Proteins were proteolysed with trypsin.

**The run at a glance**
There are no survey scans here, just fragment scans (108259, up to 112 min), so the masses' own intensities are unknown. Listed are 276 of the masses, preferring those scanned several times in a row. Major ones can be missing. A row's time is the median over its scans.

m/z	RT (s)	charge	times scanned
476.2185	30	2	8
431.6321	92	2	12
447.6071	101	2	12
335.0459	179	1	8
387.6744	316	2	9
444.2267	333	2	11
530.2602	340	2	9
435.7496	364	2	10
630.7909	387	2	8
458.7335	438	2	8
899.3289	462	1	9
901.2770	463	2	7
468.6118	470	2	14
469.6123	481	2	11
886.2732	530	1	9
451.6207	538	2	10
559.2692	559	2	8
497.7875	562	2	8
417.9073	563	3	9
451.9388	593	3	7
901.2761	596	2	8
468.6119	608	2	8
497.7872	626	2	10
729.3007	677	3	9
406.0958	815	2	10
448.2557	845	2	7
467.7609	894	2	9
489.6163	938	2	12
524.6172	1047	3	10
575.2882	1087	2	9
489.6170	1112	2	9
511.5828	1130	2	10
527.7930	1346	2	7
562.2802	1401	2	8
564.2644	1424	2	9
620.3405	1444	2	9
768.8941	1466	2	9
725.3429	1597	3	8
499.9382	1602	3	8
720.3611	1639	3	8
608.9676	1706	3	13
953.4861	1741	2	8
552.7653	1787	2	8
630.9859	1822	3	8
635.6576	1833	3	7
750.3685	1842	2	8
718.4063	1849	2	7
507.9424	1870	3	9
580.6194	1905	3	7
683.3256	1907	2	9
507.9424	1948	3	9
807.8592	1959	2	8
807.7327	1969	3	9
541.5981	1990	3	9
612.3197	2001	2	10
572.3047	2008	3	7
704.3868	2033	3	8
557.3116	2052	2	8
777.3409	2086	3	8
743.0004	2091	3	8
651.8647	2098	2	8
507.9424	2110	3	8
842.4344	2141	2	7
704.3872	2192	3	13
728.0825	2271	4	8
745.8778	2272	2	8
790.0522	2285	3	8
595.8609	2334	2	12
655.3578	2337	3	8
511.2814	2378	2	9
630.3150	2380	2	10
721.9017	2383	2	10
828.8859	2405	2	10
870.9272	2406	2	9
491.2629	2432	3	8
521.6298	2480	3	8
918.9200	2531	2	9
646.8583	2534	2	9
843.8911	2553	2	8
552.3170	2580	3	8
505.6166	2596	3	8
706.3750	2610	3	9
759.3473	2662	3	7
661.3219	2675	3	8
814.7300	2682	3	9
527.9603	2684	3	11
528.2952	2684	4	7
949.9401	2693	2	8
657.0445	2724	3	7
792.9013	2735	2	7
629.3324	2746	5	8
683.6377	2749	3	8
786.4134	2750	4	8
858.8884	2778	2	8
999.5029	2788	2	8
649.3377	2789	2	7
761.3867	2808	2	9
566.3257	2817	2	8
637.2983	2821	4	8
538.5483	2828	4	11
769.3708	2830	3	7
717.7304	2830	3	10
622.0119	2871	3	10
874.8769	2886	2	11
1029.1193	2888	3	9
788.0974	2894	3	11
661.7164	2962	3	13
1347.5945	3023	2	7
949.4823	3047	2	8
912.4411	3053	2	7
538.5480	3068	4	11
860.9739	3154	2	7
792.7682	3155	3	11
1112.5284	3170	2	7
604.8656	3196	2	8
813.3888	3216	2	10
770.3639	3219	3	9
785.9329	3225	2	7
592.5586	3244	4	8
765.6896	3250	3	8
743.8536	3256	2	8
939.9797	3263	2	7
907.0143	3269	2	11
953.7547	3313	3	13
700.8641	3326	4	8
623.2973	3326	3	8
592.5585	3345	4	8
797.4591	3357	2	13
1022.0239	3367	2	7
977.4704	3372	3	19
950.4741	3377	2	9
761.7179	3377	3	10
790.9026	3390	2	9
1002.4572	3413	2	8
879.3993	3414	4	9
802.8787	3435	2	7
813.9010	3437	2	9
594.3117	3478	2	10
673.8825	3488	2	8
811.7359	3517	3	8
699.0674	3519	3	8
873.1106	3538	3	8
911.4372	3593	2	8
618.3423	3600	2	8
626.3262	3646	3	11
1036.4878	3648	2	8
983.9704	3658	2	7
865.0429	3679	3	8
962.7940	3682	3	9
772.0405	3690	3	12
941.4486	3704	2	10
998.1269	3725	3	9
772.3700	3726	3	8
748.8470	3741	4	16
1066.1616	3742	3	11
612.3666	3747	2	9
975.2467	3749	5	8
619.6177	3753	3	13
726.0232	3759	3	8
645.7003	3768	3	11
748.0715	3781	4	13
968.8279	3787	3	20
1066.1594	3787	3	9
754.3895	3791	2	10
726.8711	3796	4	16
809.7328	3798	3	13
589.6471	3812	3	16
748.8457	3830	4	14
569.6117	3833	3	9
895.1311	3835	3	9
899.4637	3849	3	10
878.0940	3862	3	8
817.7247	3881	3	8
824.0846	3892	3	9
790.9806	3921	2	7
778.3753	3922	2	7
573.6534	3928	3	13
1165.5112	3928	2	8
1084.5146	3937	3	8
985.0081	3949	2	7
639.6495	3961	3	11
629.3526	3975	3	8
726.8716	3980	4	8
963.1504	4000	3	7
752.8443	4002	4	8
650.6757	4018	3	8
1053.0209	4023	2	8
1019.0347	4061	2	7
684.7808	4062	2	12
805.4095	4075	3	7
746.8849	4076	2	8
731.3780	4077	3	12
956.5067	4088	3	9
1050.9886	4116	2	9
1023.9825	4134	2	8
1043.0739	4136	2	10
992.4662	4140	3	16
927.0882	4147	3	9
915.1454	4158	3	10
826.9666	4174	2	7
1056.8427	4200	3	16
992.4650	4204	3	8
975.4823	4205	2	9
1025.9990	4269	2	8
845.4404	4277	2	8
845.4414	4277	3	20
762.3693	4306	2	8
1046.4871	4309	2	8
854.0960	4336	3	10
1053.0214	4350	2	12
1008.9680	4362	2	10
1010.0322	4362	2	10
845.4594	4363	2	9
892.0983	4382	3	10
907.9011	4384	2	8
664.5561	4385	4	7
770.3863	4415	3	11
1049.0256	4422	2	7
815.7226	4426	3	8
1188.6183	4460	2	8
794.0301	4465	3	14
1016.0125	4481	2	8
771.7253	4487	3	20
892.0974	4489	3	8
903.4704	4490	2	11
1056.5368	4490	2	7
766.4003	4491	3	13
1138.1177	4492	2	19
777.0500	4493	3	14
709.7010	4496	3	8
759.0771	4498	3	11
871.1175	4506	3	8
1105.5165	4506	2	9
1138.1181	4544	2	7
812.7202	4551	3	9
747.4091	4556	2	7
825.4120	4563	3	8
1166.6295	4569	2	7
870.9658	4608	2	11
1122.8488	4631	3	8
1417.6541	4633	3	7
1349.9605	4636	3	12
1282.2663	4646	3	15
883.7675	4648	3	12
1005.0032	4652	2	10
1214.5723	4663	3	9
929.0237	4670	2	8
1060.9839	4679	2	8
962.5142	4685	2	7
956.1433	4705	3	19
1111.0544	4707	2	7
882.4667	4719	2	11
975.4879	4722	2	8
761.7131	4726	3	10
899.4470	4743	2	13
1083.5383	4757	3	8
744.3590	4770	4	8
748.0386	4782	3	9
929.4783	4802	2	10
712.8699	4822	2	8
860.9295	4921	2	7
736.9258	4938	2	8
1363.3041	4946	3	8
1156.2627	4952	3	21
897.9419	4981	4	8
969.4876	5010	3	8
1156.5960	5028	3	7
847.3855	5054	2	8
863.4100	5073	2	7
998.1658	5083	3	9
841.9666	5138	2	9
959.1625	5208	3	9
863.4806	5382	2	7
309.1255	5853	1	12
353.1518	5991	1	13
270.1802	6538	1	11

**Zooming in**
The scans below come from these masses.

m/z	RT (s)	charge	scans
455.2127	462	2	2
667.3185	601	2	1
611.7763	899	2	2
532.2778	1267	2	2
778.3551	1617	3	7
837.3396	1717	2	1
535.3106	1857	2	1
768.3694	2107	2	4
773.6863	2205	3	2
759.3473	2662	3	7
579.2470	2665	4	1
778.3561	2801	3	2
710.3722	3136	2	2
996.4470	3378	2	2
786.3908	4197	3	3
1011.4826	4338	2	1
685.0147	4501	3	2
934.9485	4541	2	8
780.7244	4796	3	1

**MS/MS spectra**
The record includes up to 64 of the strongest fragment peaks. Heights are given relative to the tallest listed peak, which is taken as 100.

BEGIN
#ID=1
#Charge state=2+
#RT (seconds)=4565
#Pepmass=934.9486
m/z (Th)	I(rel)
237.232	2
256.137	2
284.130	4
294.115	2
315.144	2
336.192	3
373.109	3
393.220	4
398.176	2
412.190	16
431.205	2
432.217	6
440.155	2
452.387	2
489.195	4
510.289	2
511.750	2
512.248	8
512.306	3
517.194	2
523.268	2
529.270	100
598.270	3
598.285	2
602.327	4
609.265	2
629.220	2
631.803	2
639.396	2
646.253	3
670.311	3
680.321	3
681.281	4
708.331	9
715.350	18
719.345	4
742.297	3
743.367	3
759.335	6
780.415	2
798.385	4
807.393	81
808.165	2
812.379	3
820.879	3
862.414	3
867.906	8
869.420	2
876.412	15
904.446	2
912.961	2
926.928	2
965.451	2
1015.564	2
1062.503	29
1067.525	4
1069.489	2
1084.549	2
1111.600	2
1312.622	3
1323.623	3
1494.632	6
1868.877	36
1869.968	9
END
Assignments:
- int WQ, 315.14
- b4, 393.22
- y3, 432.22
- y4-NH3, 512.25
- y4, 529.27
- int WPWQ, 598.27
- b7, 708.33
- y5, 715.35
- b13++, 719.35
- b8, 807.39
- b14++, 812.38
- b15-NH3++, 867.91
- b15++, 876.41
- b9, 904.45
- y7, 965.45
- y8, 1062.50
- b10, 1067.53
- p, 1868.88
Peptide call: VVHGEDAVPYSWPWQV - 99%

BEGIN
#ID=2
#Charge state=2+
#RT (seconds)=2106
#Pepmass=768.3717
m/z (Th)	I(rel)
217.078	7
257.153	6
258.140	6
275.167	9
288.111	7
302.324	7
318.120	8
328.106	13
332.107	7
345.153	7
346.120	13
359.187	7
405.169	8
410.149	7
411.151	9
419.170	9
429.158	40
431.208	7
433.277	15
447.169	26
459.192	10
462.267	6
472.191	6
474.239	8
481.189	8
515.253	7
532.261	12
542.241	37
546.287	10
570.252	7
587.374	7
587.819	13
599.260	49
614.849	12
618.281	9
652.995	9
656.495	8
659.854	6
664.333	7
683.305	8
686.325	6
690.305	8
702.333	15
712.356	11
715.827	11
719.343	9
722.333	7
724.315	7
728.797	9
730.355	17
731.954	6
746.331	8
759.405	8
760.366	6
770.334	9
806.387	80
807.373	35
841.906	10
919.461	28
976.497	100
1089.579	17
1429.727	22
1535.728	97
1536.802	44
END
Assignments:
- int TD, 217.08
- y2-NH3, 258.14
- y2, 275.17
- b3-H2O, 328.11
- int SED, 332.11
- b3, 346.12
- a4, 419.17
- b4-H2O, 429.16
- int TDTL, 431.21
- b4, 447.17
- b5-H2O, 542.24
- b6-H2O, 599.26
- y6-NH3, 702.33
- b7-H2O, 712.36
- y6, 719.34
- b7, 730.36
- y7, 806.39
- y8, 919.46
- y9, 976.50
- y10, 1089.58
- p, 1535.73
Peptide call: ETDTLGISSEDLQK - 99%

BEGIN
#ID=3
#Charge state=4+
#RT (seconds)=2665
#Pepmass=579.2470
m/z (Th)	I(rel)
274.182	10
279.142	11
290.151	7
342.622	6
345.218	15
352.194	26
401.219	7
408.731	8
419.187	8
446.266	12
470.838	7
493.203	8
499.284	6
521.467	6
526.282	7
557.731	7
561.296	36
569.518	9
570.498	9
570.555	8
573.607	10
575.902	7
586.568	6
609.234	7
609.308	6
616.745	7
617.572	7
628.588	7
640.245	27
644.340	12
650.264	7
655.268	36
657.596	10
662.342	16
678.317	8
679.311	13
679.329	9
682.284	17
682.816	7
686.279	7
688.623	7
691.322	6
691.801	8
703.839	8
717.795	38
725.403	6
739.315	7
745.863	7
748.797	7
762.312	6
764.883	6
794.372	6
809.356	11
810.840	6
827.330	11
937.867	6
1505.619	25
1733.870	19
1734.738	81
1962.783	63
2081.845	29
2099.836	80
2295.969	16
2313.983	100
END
Assignments: none made
Peptide call: no peptide assigned

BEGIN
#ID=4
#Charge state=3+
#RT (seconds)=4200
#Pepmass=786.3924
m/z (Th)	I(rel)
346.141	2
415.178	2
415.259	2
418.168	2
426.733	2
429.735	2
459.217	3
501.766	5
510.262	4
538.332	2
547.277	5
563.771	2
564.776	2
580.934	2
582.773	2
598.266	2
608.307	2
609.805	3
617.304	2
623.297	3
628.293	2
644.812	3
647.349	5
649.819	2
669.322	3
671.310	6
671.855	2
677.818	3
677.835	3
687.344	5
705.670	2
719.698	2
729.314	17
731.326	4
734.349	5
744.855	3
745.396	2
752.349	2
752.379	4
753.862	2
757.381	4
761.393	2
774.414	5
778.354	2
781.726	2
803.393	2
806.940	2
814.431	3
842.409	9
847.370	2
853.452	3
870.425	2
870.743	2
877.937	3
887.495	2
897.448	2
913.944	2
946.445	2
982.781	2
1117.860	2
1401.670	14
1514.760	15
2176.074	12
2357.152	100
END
Assignments:
- b9++, 501.77
- b5, 547.28
- y11++, 563.77
- y13-NH3++, 669.32
- y13++, 677.84
- y7, 729.31
- b7-NH3, 757.38
- b7, 774.41
- b15++, 814.43
- y8, 842.41
- b8, 887.50
- b13, 1401.67
- b14, 1514.76
Peptide call: VGFDKVQIDPMGNILGYM[+15.9949]GTGK as its M+1 isotope - 90%

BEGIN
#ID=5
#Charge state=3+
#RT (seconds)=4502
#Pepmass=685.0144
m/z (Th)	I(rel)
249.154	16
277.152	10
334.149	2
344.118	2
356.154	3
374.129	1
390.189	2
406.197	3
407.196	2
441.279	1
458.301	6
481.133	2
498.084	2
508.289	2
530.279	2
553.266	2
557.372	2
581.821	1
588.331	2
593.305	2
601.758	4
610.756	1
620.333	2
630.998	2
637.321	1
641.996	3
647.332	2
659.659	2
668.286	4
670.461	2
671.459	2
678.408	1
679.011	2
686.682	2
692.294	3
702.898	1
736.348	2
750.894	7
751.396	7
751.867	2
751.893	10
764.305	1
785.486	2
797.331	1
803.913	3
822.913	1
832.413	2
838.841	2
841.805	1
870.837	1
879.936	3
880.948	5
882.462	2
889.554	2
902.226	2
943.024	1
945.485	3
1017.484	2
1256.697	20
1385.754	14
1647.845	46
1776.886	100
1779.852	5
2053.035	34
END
Assignments:
- b2, 277.15
- b3, 406.20
- y4-NH3, 441.28
- y4, 458.30
- b4, 553.27
- y5, 557.37
- b5, 668.29
- y6, 670.46
- p-H2O+++, 679.01
- b11++, 692.29
- y13++, 750.89
- y13++ iso1, 751.40
- y13++ iso2, 751.89
- y7, 785.49
- b6, 797.33
- y15-H2O++, 879.94
- y16++, 945.49
- y11, 1256.70
- y12, 1385.75
- y14, 1647.85
- y15, 1776.89
- p, 2053.04
Peptide call: YIEFDESRPMDLVLLGR - 99%

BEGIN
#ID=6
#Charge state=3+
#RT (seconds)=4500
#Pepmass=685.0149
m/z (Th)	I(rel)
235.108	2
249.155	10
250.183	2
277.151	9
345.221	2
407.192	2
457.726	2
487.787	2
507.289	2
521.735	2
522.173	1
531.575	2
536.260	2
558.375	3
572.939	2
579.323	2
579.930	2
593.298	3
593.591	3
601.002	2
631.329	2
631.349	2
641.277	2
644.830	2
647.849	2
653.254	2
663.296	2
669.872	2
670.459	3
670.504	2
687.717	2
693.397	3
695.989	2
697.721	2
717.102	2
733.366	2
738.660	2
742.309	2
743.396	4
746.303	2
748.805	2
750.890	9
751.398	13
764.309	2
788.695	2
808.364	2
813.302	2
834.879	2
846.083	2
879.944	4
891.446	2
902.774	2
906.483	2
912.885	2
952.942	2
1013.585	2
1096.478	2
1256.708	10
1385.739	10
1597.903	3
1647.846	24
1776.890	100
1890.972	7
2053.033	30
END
The same precursor as scan 5 and at about the same time. Recurring here: scan 5's b2, y6, y11, y12, y13++, y14 and y15.
Assignments:
- a2, 249.16
- b2, 277.15
- y3, 345.22
- y9++, 507.29
- y6, 670.46
- y13++, 750.89
- y13++ iso1, 751.40
- y15-H2O++, 879.94
- y9, 1013.59
- y11, 1256.71
- y12, 1385.74
- y14, 1647.85
- y15, 1776.89
- p, 2053.03
Peptide call: YIEFDESRPMDLVLLGR - 99%

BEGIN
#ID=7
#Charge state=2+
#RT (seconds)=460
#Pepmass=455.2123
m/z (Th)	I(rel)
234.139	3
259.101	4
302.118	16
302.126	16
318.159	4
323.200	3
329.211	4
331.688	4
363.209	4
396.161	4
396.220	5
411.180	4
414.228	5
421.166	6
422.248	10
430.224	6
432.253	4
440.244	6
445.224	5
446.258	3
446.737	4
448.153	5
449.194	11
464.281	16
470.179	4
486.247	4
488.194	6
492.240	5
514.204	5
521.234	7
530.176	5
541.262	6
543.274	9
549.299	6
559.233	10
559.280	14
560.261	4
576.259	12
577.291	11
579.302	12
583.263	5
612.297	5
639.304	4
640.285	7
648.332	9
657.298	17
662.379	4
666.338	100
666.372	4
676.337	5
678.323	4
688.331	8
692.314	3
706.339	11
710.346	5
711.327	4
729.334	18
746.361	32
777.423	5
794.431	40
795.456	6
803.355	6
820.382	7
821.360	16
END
Assignments: none made
Peptide call: no reliable match

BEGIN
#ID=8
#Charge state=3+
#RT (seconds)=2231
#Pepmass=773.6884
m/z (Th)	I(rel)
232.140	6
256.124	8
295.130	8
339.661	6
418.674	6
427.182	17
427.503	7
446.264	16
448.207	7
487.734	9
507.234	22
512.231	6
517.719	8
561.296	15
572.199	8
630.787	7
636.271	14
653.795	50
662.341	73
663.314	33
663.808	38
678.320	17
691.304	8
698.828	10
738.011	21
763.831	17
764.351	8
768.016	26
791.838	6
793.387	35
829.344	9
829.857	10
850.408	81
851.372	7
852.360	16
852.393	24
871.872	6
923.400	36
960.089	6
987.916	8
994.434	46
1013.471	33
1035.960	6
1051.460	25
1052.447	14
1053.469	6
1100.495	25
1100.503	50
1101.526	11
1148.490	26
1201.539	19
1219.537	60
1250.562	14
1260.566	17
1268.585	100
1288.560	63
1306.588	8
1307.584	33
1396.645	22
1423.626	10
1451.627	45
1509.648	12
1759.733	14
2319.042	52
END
Assignments: none made
Peptide call: unassigned

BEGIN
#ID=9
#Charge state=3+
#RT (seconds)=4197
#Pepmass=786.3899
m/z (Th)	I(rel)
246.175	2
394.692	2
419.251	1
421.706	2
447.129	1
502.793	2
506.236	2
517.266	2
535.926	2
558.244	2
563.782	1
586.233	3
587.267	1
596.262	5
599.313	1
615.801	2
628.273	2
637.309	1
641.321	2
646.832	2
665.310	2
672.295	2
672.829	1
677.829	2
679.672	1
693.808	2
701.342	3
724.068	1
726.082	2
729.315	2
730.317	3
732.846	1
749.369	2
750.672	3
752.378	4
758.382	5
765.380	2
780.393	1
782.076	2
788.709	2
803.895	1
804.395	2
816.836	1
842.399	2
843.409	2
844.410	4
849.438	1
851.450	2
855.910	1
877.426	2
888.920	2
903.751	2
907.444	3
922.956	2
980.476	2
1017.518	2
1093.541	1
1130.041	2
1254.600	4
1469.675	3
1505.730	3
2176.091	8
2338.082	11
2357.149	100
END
Assignments:
- y8++, 421.71
- y11++, 563.78
- b11++, 615.80
- y6, 672.30
- y13++, 677.83
- b13++, 701.34
- y7, 729.32
- y7 iso1, 730.32
- b14-NH3++, 749.37
- p-NH3+++, 780.39
- y8, 842.40
- y8 iso1, 843.41
- y16++, 855.91
- y14, 1469.68
Peptide call: VGFDKVQIDPMGNILGYM[+15.9949]GTGK as its M+1 isotope - 85%

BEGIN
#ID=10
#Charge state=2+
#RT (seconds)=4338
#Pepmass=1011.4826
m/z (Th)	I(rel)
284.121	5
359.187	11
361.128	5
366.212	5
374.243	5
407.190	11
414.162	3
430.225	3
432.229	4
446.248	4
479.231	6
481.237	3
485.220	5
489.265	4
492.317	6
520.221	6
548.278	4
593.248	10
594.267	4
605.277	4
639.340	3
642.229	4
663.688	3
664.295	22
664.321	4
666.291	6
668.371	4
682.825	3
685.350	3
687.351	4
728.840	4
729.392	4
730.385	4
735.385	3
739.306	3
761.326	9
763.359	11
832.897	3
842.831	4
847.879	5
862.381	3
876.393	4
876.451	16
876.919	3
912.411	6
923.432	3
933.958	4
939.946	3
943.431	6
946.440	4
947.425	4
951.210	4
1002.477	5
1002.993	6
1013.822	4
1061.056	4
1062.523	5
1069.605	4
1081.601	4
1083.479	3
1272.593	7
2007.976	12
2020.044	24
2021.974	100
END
Assignments:
- b4, 359.19
- y3, 407.19
- b5, 430.23
- y5, 593.25
- y6, 664.30
- b8, 761.33
- y7, 763.36
- b9, 862.38
- y8, 876.45
- y18-H2O++, 923.43
- b10-H2O, 943.43
- p-H2O++, 1002.48
- p-NH3++, 1002.99
Peptide call: ASISASDETVGQLVADAMEK - 90%

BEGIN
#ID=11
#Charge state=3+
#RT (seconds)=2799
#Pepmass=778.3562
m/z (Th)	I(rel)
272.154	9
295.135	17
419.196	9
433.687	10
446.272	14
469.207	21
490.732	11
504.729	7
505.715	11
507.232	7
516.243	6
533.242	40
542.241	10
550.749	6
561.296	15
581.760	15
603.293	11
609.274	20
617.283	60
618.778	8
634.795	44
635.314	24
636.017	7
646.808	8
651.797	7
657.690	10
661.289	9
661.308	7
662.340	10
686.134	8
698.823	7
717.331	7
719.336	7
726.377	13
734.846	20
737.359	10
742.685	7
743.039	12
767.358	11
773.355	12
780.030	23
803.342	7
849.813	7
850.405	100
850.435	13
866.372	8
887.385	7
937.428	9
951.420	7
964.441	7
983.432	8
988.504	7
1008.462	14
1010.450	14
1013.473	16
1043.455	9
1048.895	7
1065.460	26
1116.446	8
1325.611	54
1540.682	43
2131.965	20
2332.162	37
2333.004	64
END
Assignments:
- b2, 272.15
- b7++, 433.69
- y4, 446.27
- b8++, 469.21
- b9++, 504.73
- y9++, 507.23
- b10++, 533.24
- y10-NH3++, 542.24
- y10++, 550.75
- y5, 561.30
- b11++, 581.76
- b5-H2O, 603.29
- b12++, 617.28
- y12++, 634.80
- b13-H2O++, 651.80
- y6, 662.34
- y14++, 698.82
- b6-H2O, 717.33
- y8, 850.41
- b7, 866.37
- b8, 937.43
- b9, 1008.46
- y9, 1013.47
- b10, 1065.46
- y13, 1325.61
- b15, 1540.68
Peptide call: [+57.0215]-TLHPDNMAAGPASYGMTDTLGR - 35%; TLH[+57.0215]PDNMAAGPASYGMTDTLGR - 15%; TLHPDNM[+57.0215]AAGPASYGMTDTLGR - 10%
The fragments leave the site open.

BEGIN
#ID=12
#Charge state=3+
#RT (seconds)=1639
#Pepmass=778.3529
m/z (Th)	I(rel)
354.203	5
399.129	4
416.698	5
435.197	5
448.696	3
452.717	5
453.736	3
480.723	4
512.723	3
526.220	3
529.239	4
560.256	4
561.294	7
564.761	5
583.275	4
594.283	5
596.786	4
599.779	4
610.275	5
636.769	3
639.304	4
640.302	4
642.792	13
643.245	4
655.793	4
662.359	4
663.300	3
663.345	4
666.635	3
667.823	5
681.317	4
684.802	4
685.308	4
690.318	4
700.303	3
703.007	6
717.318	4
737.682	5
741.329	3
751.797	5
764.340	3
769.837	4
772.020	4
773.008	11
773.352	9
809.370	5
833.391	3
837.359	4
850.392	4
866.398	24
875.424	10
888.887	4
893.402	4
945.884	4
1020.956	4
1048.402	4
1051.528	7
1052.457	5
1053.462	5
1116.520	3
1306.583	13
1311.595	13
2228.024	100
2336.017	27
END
Assignments:
- y8-H2O++, 416.70
- y5, 561.29
- y6, 662.36
- y13++, 663.30
- y14-NH3++, 690.32
- b6-H2O, 717.32
- y8-NH3, 833.39
- b7, 866.40
Peptide call: [+57.0215]-TLHPDNMAAGPASYGMTDTLGR - 15%; TLH[+57.0215]PDNMAAGPASYGMTDTLGR - 5%; TLHPDNMAAGPASYGM[+57.0215]TDTLGR - 5%
The fragments leave the site open.

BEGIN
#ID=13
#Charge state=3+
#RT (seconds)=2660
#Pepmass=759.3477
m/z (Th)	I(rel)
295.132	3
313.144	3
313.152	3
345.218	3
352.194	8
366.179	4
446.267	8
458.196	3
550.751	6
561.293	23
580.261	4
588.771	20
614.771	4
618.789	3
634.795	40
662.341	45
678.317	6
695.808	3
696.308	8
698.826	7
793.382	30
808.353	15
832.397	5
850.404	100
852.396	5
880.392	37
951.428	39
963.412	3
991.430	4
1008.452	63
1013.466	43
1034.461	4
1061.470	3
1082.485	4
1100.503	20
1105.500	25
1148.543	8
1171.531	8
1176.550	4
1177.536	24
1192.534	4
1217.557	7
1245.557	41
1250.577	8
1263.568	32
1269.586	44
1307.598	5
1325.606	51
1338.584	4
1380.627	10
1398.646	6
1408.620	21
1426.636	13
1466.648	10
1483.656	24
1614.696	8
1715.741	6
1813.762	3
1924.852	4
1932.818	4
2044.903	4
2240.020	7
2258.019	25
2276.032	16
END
Assignments:
- y3, 345.22
- b3, 352.19
- y4, 446.27
- y10++, 550.75
- y5, 561.29
- b12-NH3++, 580.26
- b12++, 588.77
- y12++, 634.80
- y6, 662.34
- b6, 678.32
- y14++, 698.83
- y7, 793.38
- y8-H2O, 832.40
- y8, 850.40
- a8, 852.40
- b8, 880.39
- b9, 951.43
- b10-NH3, 991.43
- b10, 1008.45
- y9, 1013.47
- y10-H2O, 1082.49
- y10, 1100.50
- b11, 1105.50
- a12, 1148.54
- y11, 1171.53
- b12, 1176.55
- b13-H2O, 1245.56
- y12-H2O, 1250.58
- b13, 1263.57
- y13-H2O, 1307.60
- y13, 1325.61
- a14, 1398.65
- b14-H2O, 1408.62
- b14, 1426.64
- b15, 1483.66
- b16, 1614.70
- b17, 1715.74
- b18-NH3, 1813.76
- y19, 1924.85
- b20, 2044.90
- p, 2276.03
Peptide call: TLHPDNMAAGPASYGMTDTLGR - 99%

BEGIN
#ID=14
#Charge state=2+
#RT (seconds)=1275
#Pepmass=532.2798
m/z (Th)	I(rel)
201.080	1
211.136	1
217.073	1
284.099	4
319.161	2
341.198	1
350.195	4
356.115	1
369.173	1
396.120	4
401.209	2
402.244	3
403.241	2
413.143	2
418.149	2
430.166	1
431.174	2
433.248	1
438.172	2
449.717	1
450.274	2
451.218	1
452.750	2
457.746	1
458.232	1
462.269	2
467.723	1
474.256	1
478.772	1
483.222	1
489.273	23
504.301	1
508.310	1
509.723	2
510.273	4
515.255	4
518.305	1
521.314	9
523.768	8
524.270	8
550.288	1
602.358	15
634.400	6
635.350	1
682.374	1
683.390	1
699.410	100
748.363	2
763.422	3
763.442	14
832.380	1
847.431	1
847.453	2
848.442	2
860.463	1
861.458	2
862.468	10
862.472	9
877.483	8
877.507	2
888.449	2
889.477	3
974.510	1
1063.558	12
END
Assignments:
- b2-NH3, 284.10
- b3-NH3, 413.14
- b3, 430.17
- y3-NH3, 433.25
- y3, 450.27
- y4, 521.31
- p-NH3++, 523.77
- p-NH3++ iso1, 524.27
- y5, 634.40
- y6, 763.44
- y7-NH3, 860.46
- y7, 877.48
- p, 1063.56
Peptide call: WNELAFRK - 99%

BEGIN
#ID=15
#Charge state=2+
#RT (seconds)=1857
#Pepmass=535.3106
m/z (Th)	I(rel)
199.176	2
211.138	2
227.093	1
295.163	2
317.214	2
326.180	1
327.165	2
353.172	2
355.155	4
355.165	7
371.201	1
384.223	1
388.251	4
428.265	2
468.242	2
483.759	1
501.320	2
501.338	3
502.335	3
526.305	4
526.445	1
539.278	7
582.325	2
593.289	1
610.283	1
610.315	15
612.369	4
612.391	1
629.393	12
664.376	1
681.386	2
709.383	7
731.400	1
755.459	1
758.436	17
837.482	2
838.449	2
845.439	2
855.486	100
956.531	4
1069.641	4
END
Assignments:
- y3, 317.21
- int PEQ, 355.16
- int QLAA, 384.22
- y4, 388.25
- int PEQL, 468.24
- y5, 501.34
- p-H2O++, 526.31
- int PEQLA, 539.28
- int PEQLAA, 610.32
- y6-NH3, 612.37
- y6, 629.39
- y7, 758.44
- y8-H2O, 837.48
- y8-NH3, 838.45
- y8, 855.49
- y9, 956.53
Peptide call: LTPEQLAAVK - 99%

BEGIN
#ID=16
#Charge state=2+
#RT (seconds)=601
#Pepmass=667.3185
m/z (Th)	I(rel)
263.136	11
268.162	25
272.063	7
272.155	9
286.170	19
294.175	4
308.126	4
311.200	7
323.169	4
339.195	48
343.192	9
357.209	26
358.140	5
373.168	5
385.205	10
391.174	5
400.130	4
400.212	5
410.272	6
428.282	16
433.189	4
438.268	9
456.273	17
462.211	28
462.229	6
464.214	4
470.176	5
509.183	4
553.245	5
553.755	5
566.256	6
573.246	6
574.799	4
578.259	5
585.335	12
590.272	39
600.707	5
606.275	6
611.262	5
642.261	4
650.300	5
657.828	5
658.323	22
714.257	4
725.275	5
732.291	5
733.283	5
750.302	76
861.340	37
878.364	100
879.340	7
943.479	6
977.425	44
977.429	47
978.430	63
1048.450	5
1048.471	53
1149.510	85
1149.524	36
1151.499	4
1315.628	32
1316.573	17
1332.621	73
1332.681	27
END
Assignments:
- b3-H2O, 268.16
- b3, 286.17
- b4-H2O, 339.20
- b4, 357.21
- y3-H2O, 373.17
- y3, 391.17
- a5, 428.28
- b5-H2O, 438.27
- b5, 456.27
- y4, 462.21
- y10-H2O++, 566.26
- y5-NH3, 573.25
- y5, 590.27
- p-H2O++, 658.32
- y6-H2O, 732.29
- y6-NH3, 733.28
- y6, 750.30
- y7-NH3, 861.34
- y7, 878.36
- b9, 943.48
- y8, 977.43
- y9, 1048.47
- y10, 1149.52
Peptide call: AITAVQC[+57.0215]QAEDK - 99%

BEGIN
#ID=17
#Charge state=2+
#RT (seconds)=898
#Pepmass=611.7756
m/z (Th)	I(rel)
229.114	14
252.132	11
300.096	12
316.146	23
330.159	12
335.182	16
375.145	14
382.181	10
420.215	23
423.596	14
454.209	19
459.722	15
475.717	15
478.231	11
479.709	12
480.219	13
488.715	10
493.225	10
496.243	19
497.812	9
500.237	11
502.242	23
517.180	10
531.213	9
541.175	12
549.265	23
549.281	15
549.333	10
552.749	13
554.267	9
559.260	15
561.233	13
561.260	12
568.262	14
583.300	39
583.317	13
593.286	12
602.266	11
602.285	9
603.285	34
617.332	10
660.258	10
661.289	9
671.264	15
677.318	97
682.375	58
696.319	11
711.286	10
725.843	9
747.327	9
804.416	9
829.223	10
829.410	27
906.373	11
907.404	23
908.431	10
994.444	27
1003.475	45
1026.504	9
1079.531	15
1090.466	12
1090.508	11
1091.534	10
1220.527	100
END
Assignments:
- b2, 229.11
- b3, 316.15
- y6-H2O++, 330.16
- y4, 420.22
- y8++, 454.21
- y9-H2O++, 488.72
- y5, 549.27
- y10++, 554.27
- y6, 677.32
- y8, 907.40
- y9, 994.44
- y10-NH3, 1090.51
Peptide call: DISTEQEAAMK - 95%

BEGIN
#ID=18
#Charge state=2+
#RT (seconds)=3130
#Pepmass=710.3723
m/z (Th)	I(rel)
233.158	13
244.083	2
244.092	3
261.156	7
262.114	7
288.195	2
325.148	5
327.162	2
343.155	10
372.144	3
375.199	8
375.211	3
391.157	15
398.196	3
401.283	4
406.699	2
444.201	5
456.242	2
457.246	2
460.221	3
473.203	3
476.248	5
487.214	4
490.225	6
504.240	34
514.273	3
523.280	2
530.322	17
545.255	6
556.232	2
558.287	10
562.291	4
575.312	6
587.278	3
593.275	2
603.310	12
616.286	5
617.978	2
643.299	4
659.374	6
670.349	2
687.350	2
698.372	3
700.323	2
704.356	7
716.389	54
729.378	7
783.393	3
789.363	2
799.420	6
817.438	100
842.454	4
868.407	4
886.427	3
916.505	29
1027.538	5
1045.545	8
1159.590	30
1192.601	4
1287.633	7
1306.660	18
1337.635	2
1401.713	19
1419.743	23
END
Assignments:
- int NE, 244.09
- b2, 261.16
- b3, 375.20
- int FNE, 391.16
- y3, 401.28
- a4, 476.25
- b4-NH3, 487.21
- int FNEV, 490.23
- b4, 504.24
- y9-H2O++, 514.27
- y9++, 523.28
- y4, 530.32
- a5, 575.31
- b5, 603.31
- y5, 659.37
- y6-H2O, 698.37
- b6, 704.36
- y6, 716.39
- y7-H2O, 799.42
- y7, 817.44
- y8, 916.51
- y9-H2O, 1027.54
- y9, 1045.55
- y10, 1159.59
- y11, 1306.66
- p, 1419.74
Peptide call: IFNEVTGEEILR - 99%

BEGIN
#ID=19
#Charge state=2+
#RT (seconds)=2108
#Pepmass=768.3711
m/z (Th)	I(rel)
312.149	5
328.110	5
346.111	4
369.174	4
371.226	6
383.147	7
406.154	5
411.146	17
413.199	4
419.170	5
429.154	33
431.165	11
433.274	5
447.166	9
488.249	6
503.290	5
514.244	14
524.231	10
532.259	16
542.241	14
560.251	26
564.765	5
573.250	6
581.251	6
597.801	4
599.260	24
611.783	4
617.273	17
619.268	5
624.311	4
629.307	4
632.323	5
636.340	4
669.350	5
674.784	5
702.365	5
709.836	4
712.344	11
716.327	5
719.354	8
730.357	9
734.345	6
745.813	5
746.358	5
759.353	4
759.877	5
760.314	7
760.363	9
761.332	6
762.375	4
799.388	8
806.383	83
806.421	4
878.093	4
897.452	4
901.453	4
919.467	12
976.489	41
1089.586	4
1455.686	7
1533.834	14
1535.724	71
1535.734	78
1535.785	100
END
Same precursor as scan 2 and at about the same time. Shared peaks include that scan's b4, b7, y6, y7, y8, y9 and y10.
Assignments:
- b3-H2O, 328.11
- y3-NH3, 371.23
- b4-H2O, 429.15
- b4, 447.17
- a5, 532.26
- b5-H2O, 542.24
- b5, 560.25
- b6-H2O, 599.26
- b6, 617.27
- y5, 632.32
- a7, 702.37
- b7-H2O, 712.34
- y6, 719.35
- b7, 730.36
- b8-H2O, 799.39
- y7, 806.38
- y8-H2O, 901.45
- y8, 919.47
- y9, 976.49
- y10, 1089.59
- p, 1535.73
Peptide call: ETDTLGISSEDLQK - 99%

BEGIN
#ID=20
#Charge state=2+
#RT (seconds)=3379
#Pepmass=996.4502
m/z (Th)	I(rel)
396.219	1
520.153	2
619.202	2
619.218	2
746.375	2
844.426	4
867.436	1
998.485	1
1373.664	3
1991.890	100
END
Assignments: none made
Peptide call: no confident match

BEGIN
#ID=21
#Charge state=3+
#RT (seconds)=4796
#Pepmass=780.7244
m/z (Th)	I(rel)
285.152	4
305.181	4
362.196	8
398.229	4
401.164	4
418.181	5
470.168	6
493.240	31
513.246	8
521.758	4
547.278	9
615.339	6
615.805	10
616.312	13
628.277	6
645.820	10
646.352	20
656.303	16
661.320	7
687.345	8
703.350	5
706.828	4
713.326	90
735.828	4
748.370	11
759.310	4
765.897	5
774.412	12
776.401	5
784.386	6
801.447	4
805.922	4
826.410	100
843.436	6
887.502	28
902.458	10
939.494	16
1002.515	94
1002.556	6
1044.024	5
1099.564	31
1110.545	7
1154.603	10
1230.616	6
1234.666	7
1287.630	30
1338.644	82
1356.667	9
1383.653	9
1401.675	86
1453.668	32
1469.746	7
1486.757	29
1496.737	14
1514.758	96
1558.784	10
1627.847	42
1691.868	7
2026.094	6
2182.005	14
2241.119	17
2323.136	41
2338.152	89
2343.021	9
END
Assignments:
- int GNI, 285.15
- y3, 305.18
- y4, 362.20
- y5, 493.24
- int PMGNI, 513.25
- b5, 547.28
- b11++, 615.81
- b6, 646.35
- y6, 656.30
- y13-NH3++, 661.32
- y7, 713.33
- b7, 774.41
- b15-NH3++, 805.92
- y8, 826.41
- b8, 887.50
- y9, 939.49
- b9, 1002.52
- b10, 1099.56
- y11, 1110.55
- b11, 1230.62
- b12, 1287.63
- y13, 1338.64
- b13-H2O, 1383.65
- b13, 1401.68
- y14, 1453.67
- a14, 1486.76
- b14-H2O, 1496.74
- b14, 1514.76
- b15, 1627.85
- y21, 2241.12
Peptide call: VGFDKVQIDPMGNILGYMGTGK - 99%

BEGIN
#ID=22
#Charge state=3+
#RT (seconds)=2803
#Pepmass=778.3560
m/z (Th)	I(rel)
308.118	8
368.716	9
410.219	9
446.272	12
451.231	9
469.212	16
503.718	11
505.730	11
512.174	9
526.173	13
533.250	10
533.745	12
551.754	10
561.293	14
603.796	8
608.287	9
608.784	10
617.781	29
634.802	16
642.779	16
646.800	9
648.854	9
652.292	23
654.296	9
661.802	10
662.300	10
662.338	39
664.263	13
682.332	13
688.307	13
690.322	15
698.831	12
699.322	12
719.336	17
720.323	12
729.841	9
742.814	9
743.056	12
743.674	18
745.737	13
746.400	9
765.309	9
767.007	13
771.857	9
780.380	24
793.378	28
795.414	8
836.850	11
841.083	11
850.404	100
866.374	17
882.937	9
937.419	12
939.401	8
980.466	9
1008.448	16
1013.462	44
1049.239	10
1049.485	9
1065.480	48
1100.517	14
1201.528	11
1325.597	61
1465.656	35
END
Assignments:
- y4, 446.27
- b8++, 469.21
- b10++, 533.25
- y5, 561.29
- b12-H2O++, 608.29
- b12-NH3++, 608.78
- y12++, 634.80
- b13-NH3++, 652.29
- y13-H2O++, 654.30
- y6, 662.34
- y14-NH3++, 690.32
- y14++, 698.83
- y7, 793.38
- y8, 850.40
- b7, 866.37
- b8, 937.42
- b9, 1008.45
- y9, 1013.46
- b10, 1065.48
- y10, 1100.52
- y13, 1325.60
- b14-H2O, 1465.66
Peptide call: TLH[+57.0215]PDNMAAGPASYGMTDTLGR - 25%; [+57.0215]-TLHPDNMAAGPASYGMTDTLGR - 20%; TLHPDNM[+57.0215]AAGPASYGMTDTLGR - 10%; TLHPD[+57.0215]NMAAGPASYGMTDTLGR - 5%
The fragments leave the site open.

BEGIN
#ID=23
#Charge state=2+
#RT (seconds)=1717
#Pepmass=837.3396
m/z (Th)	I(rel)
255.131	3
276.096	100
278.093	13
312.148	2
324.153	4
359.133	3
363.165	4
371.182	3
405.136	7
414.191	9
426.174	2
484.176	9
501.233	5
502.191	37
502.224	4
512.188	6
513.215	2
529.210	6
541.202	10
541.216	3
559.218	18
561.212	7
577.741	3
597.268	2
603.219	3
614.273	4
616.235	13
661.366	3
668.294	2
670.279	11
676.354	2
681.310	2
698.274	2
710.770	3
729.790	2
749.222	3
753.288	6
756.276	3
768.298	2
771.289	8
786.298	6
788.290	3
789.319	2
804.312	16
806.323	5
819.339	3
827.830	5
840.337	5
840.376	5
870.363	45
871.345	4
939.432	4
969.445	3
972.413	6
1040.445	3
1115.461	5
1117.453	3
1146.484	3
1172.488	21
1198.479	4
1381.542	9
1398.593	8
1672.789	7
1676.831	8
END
Assignments:
- y2, 276.10
- int PEP, 324.15
- int PTC[+57.0215], 359.13
- y3, 405.14
- y4-H2O, 484.18
- y4, 502.19
- b5-H2O, 541.20
- b5, 559.22
- int PDVSTN, 614.27
- y5, 616.24
- int PTC[+57.0215]PDV, 670.28
- b7-H2O, 753.29
- b7, 771.29
- y7-H2O, 786.30
- y7, 804.31
- b8, 870.36
- b10-H2O, 1040.45
- y10, 1115.46
- b11, 1172.49
- b13-NH3, 1381.54
- b13, 1398.59
Peptide call: EAPTC[+57.0215]PDVSTNPEPC[+57.0215] - 99%

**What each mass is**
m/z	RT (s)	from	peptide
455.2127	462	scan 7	unassigned
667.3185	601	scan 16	AITAVQC[+57.0215]QAEDK
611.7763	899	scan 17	DISTEQEAAMK
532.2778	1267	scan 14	WNELAFRK
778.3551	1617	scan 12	[+57.0215]-TLHPDNMAAGPASYGMTDTLGR (only a guess)
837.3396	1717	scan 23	EAPTC[+57.0215]PDVSTNPEPC[+57.0215]
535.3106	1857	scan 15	LTPEQLAAVK
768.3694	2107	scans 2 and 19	ETDTLGISSEDLQK
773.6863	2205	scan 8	unassigned
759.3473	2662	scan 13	TLHPDNMAAGPASYGMTDTLGR
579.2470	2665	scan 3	unassigned
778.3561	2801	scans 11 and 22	[+57.0215]-TLHPDNMAAGPASYGMTDTLGR (only a guess)
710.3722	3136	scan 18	IFNEVTGEEILR
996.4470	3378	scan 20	unassigned
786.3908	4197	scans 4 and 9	VGFDKVQIDPMGNILGYM[+15.9949]GTGK as its M+1 isotope
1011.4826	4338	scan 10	ASISASDETVGQLVADAMEK
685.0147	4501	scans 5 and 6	YIEFDESRPMDLVLLGR
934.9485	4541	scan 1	VVHGEDAVPYSWPWQV
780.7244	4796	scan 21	VGFDKVQIDPMGNILGYMGTGK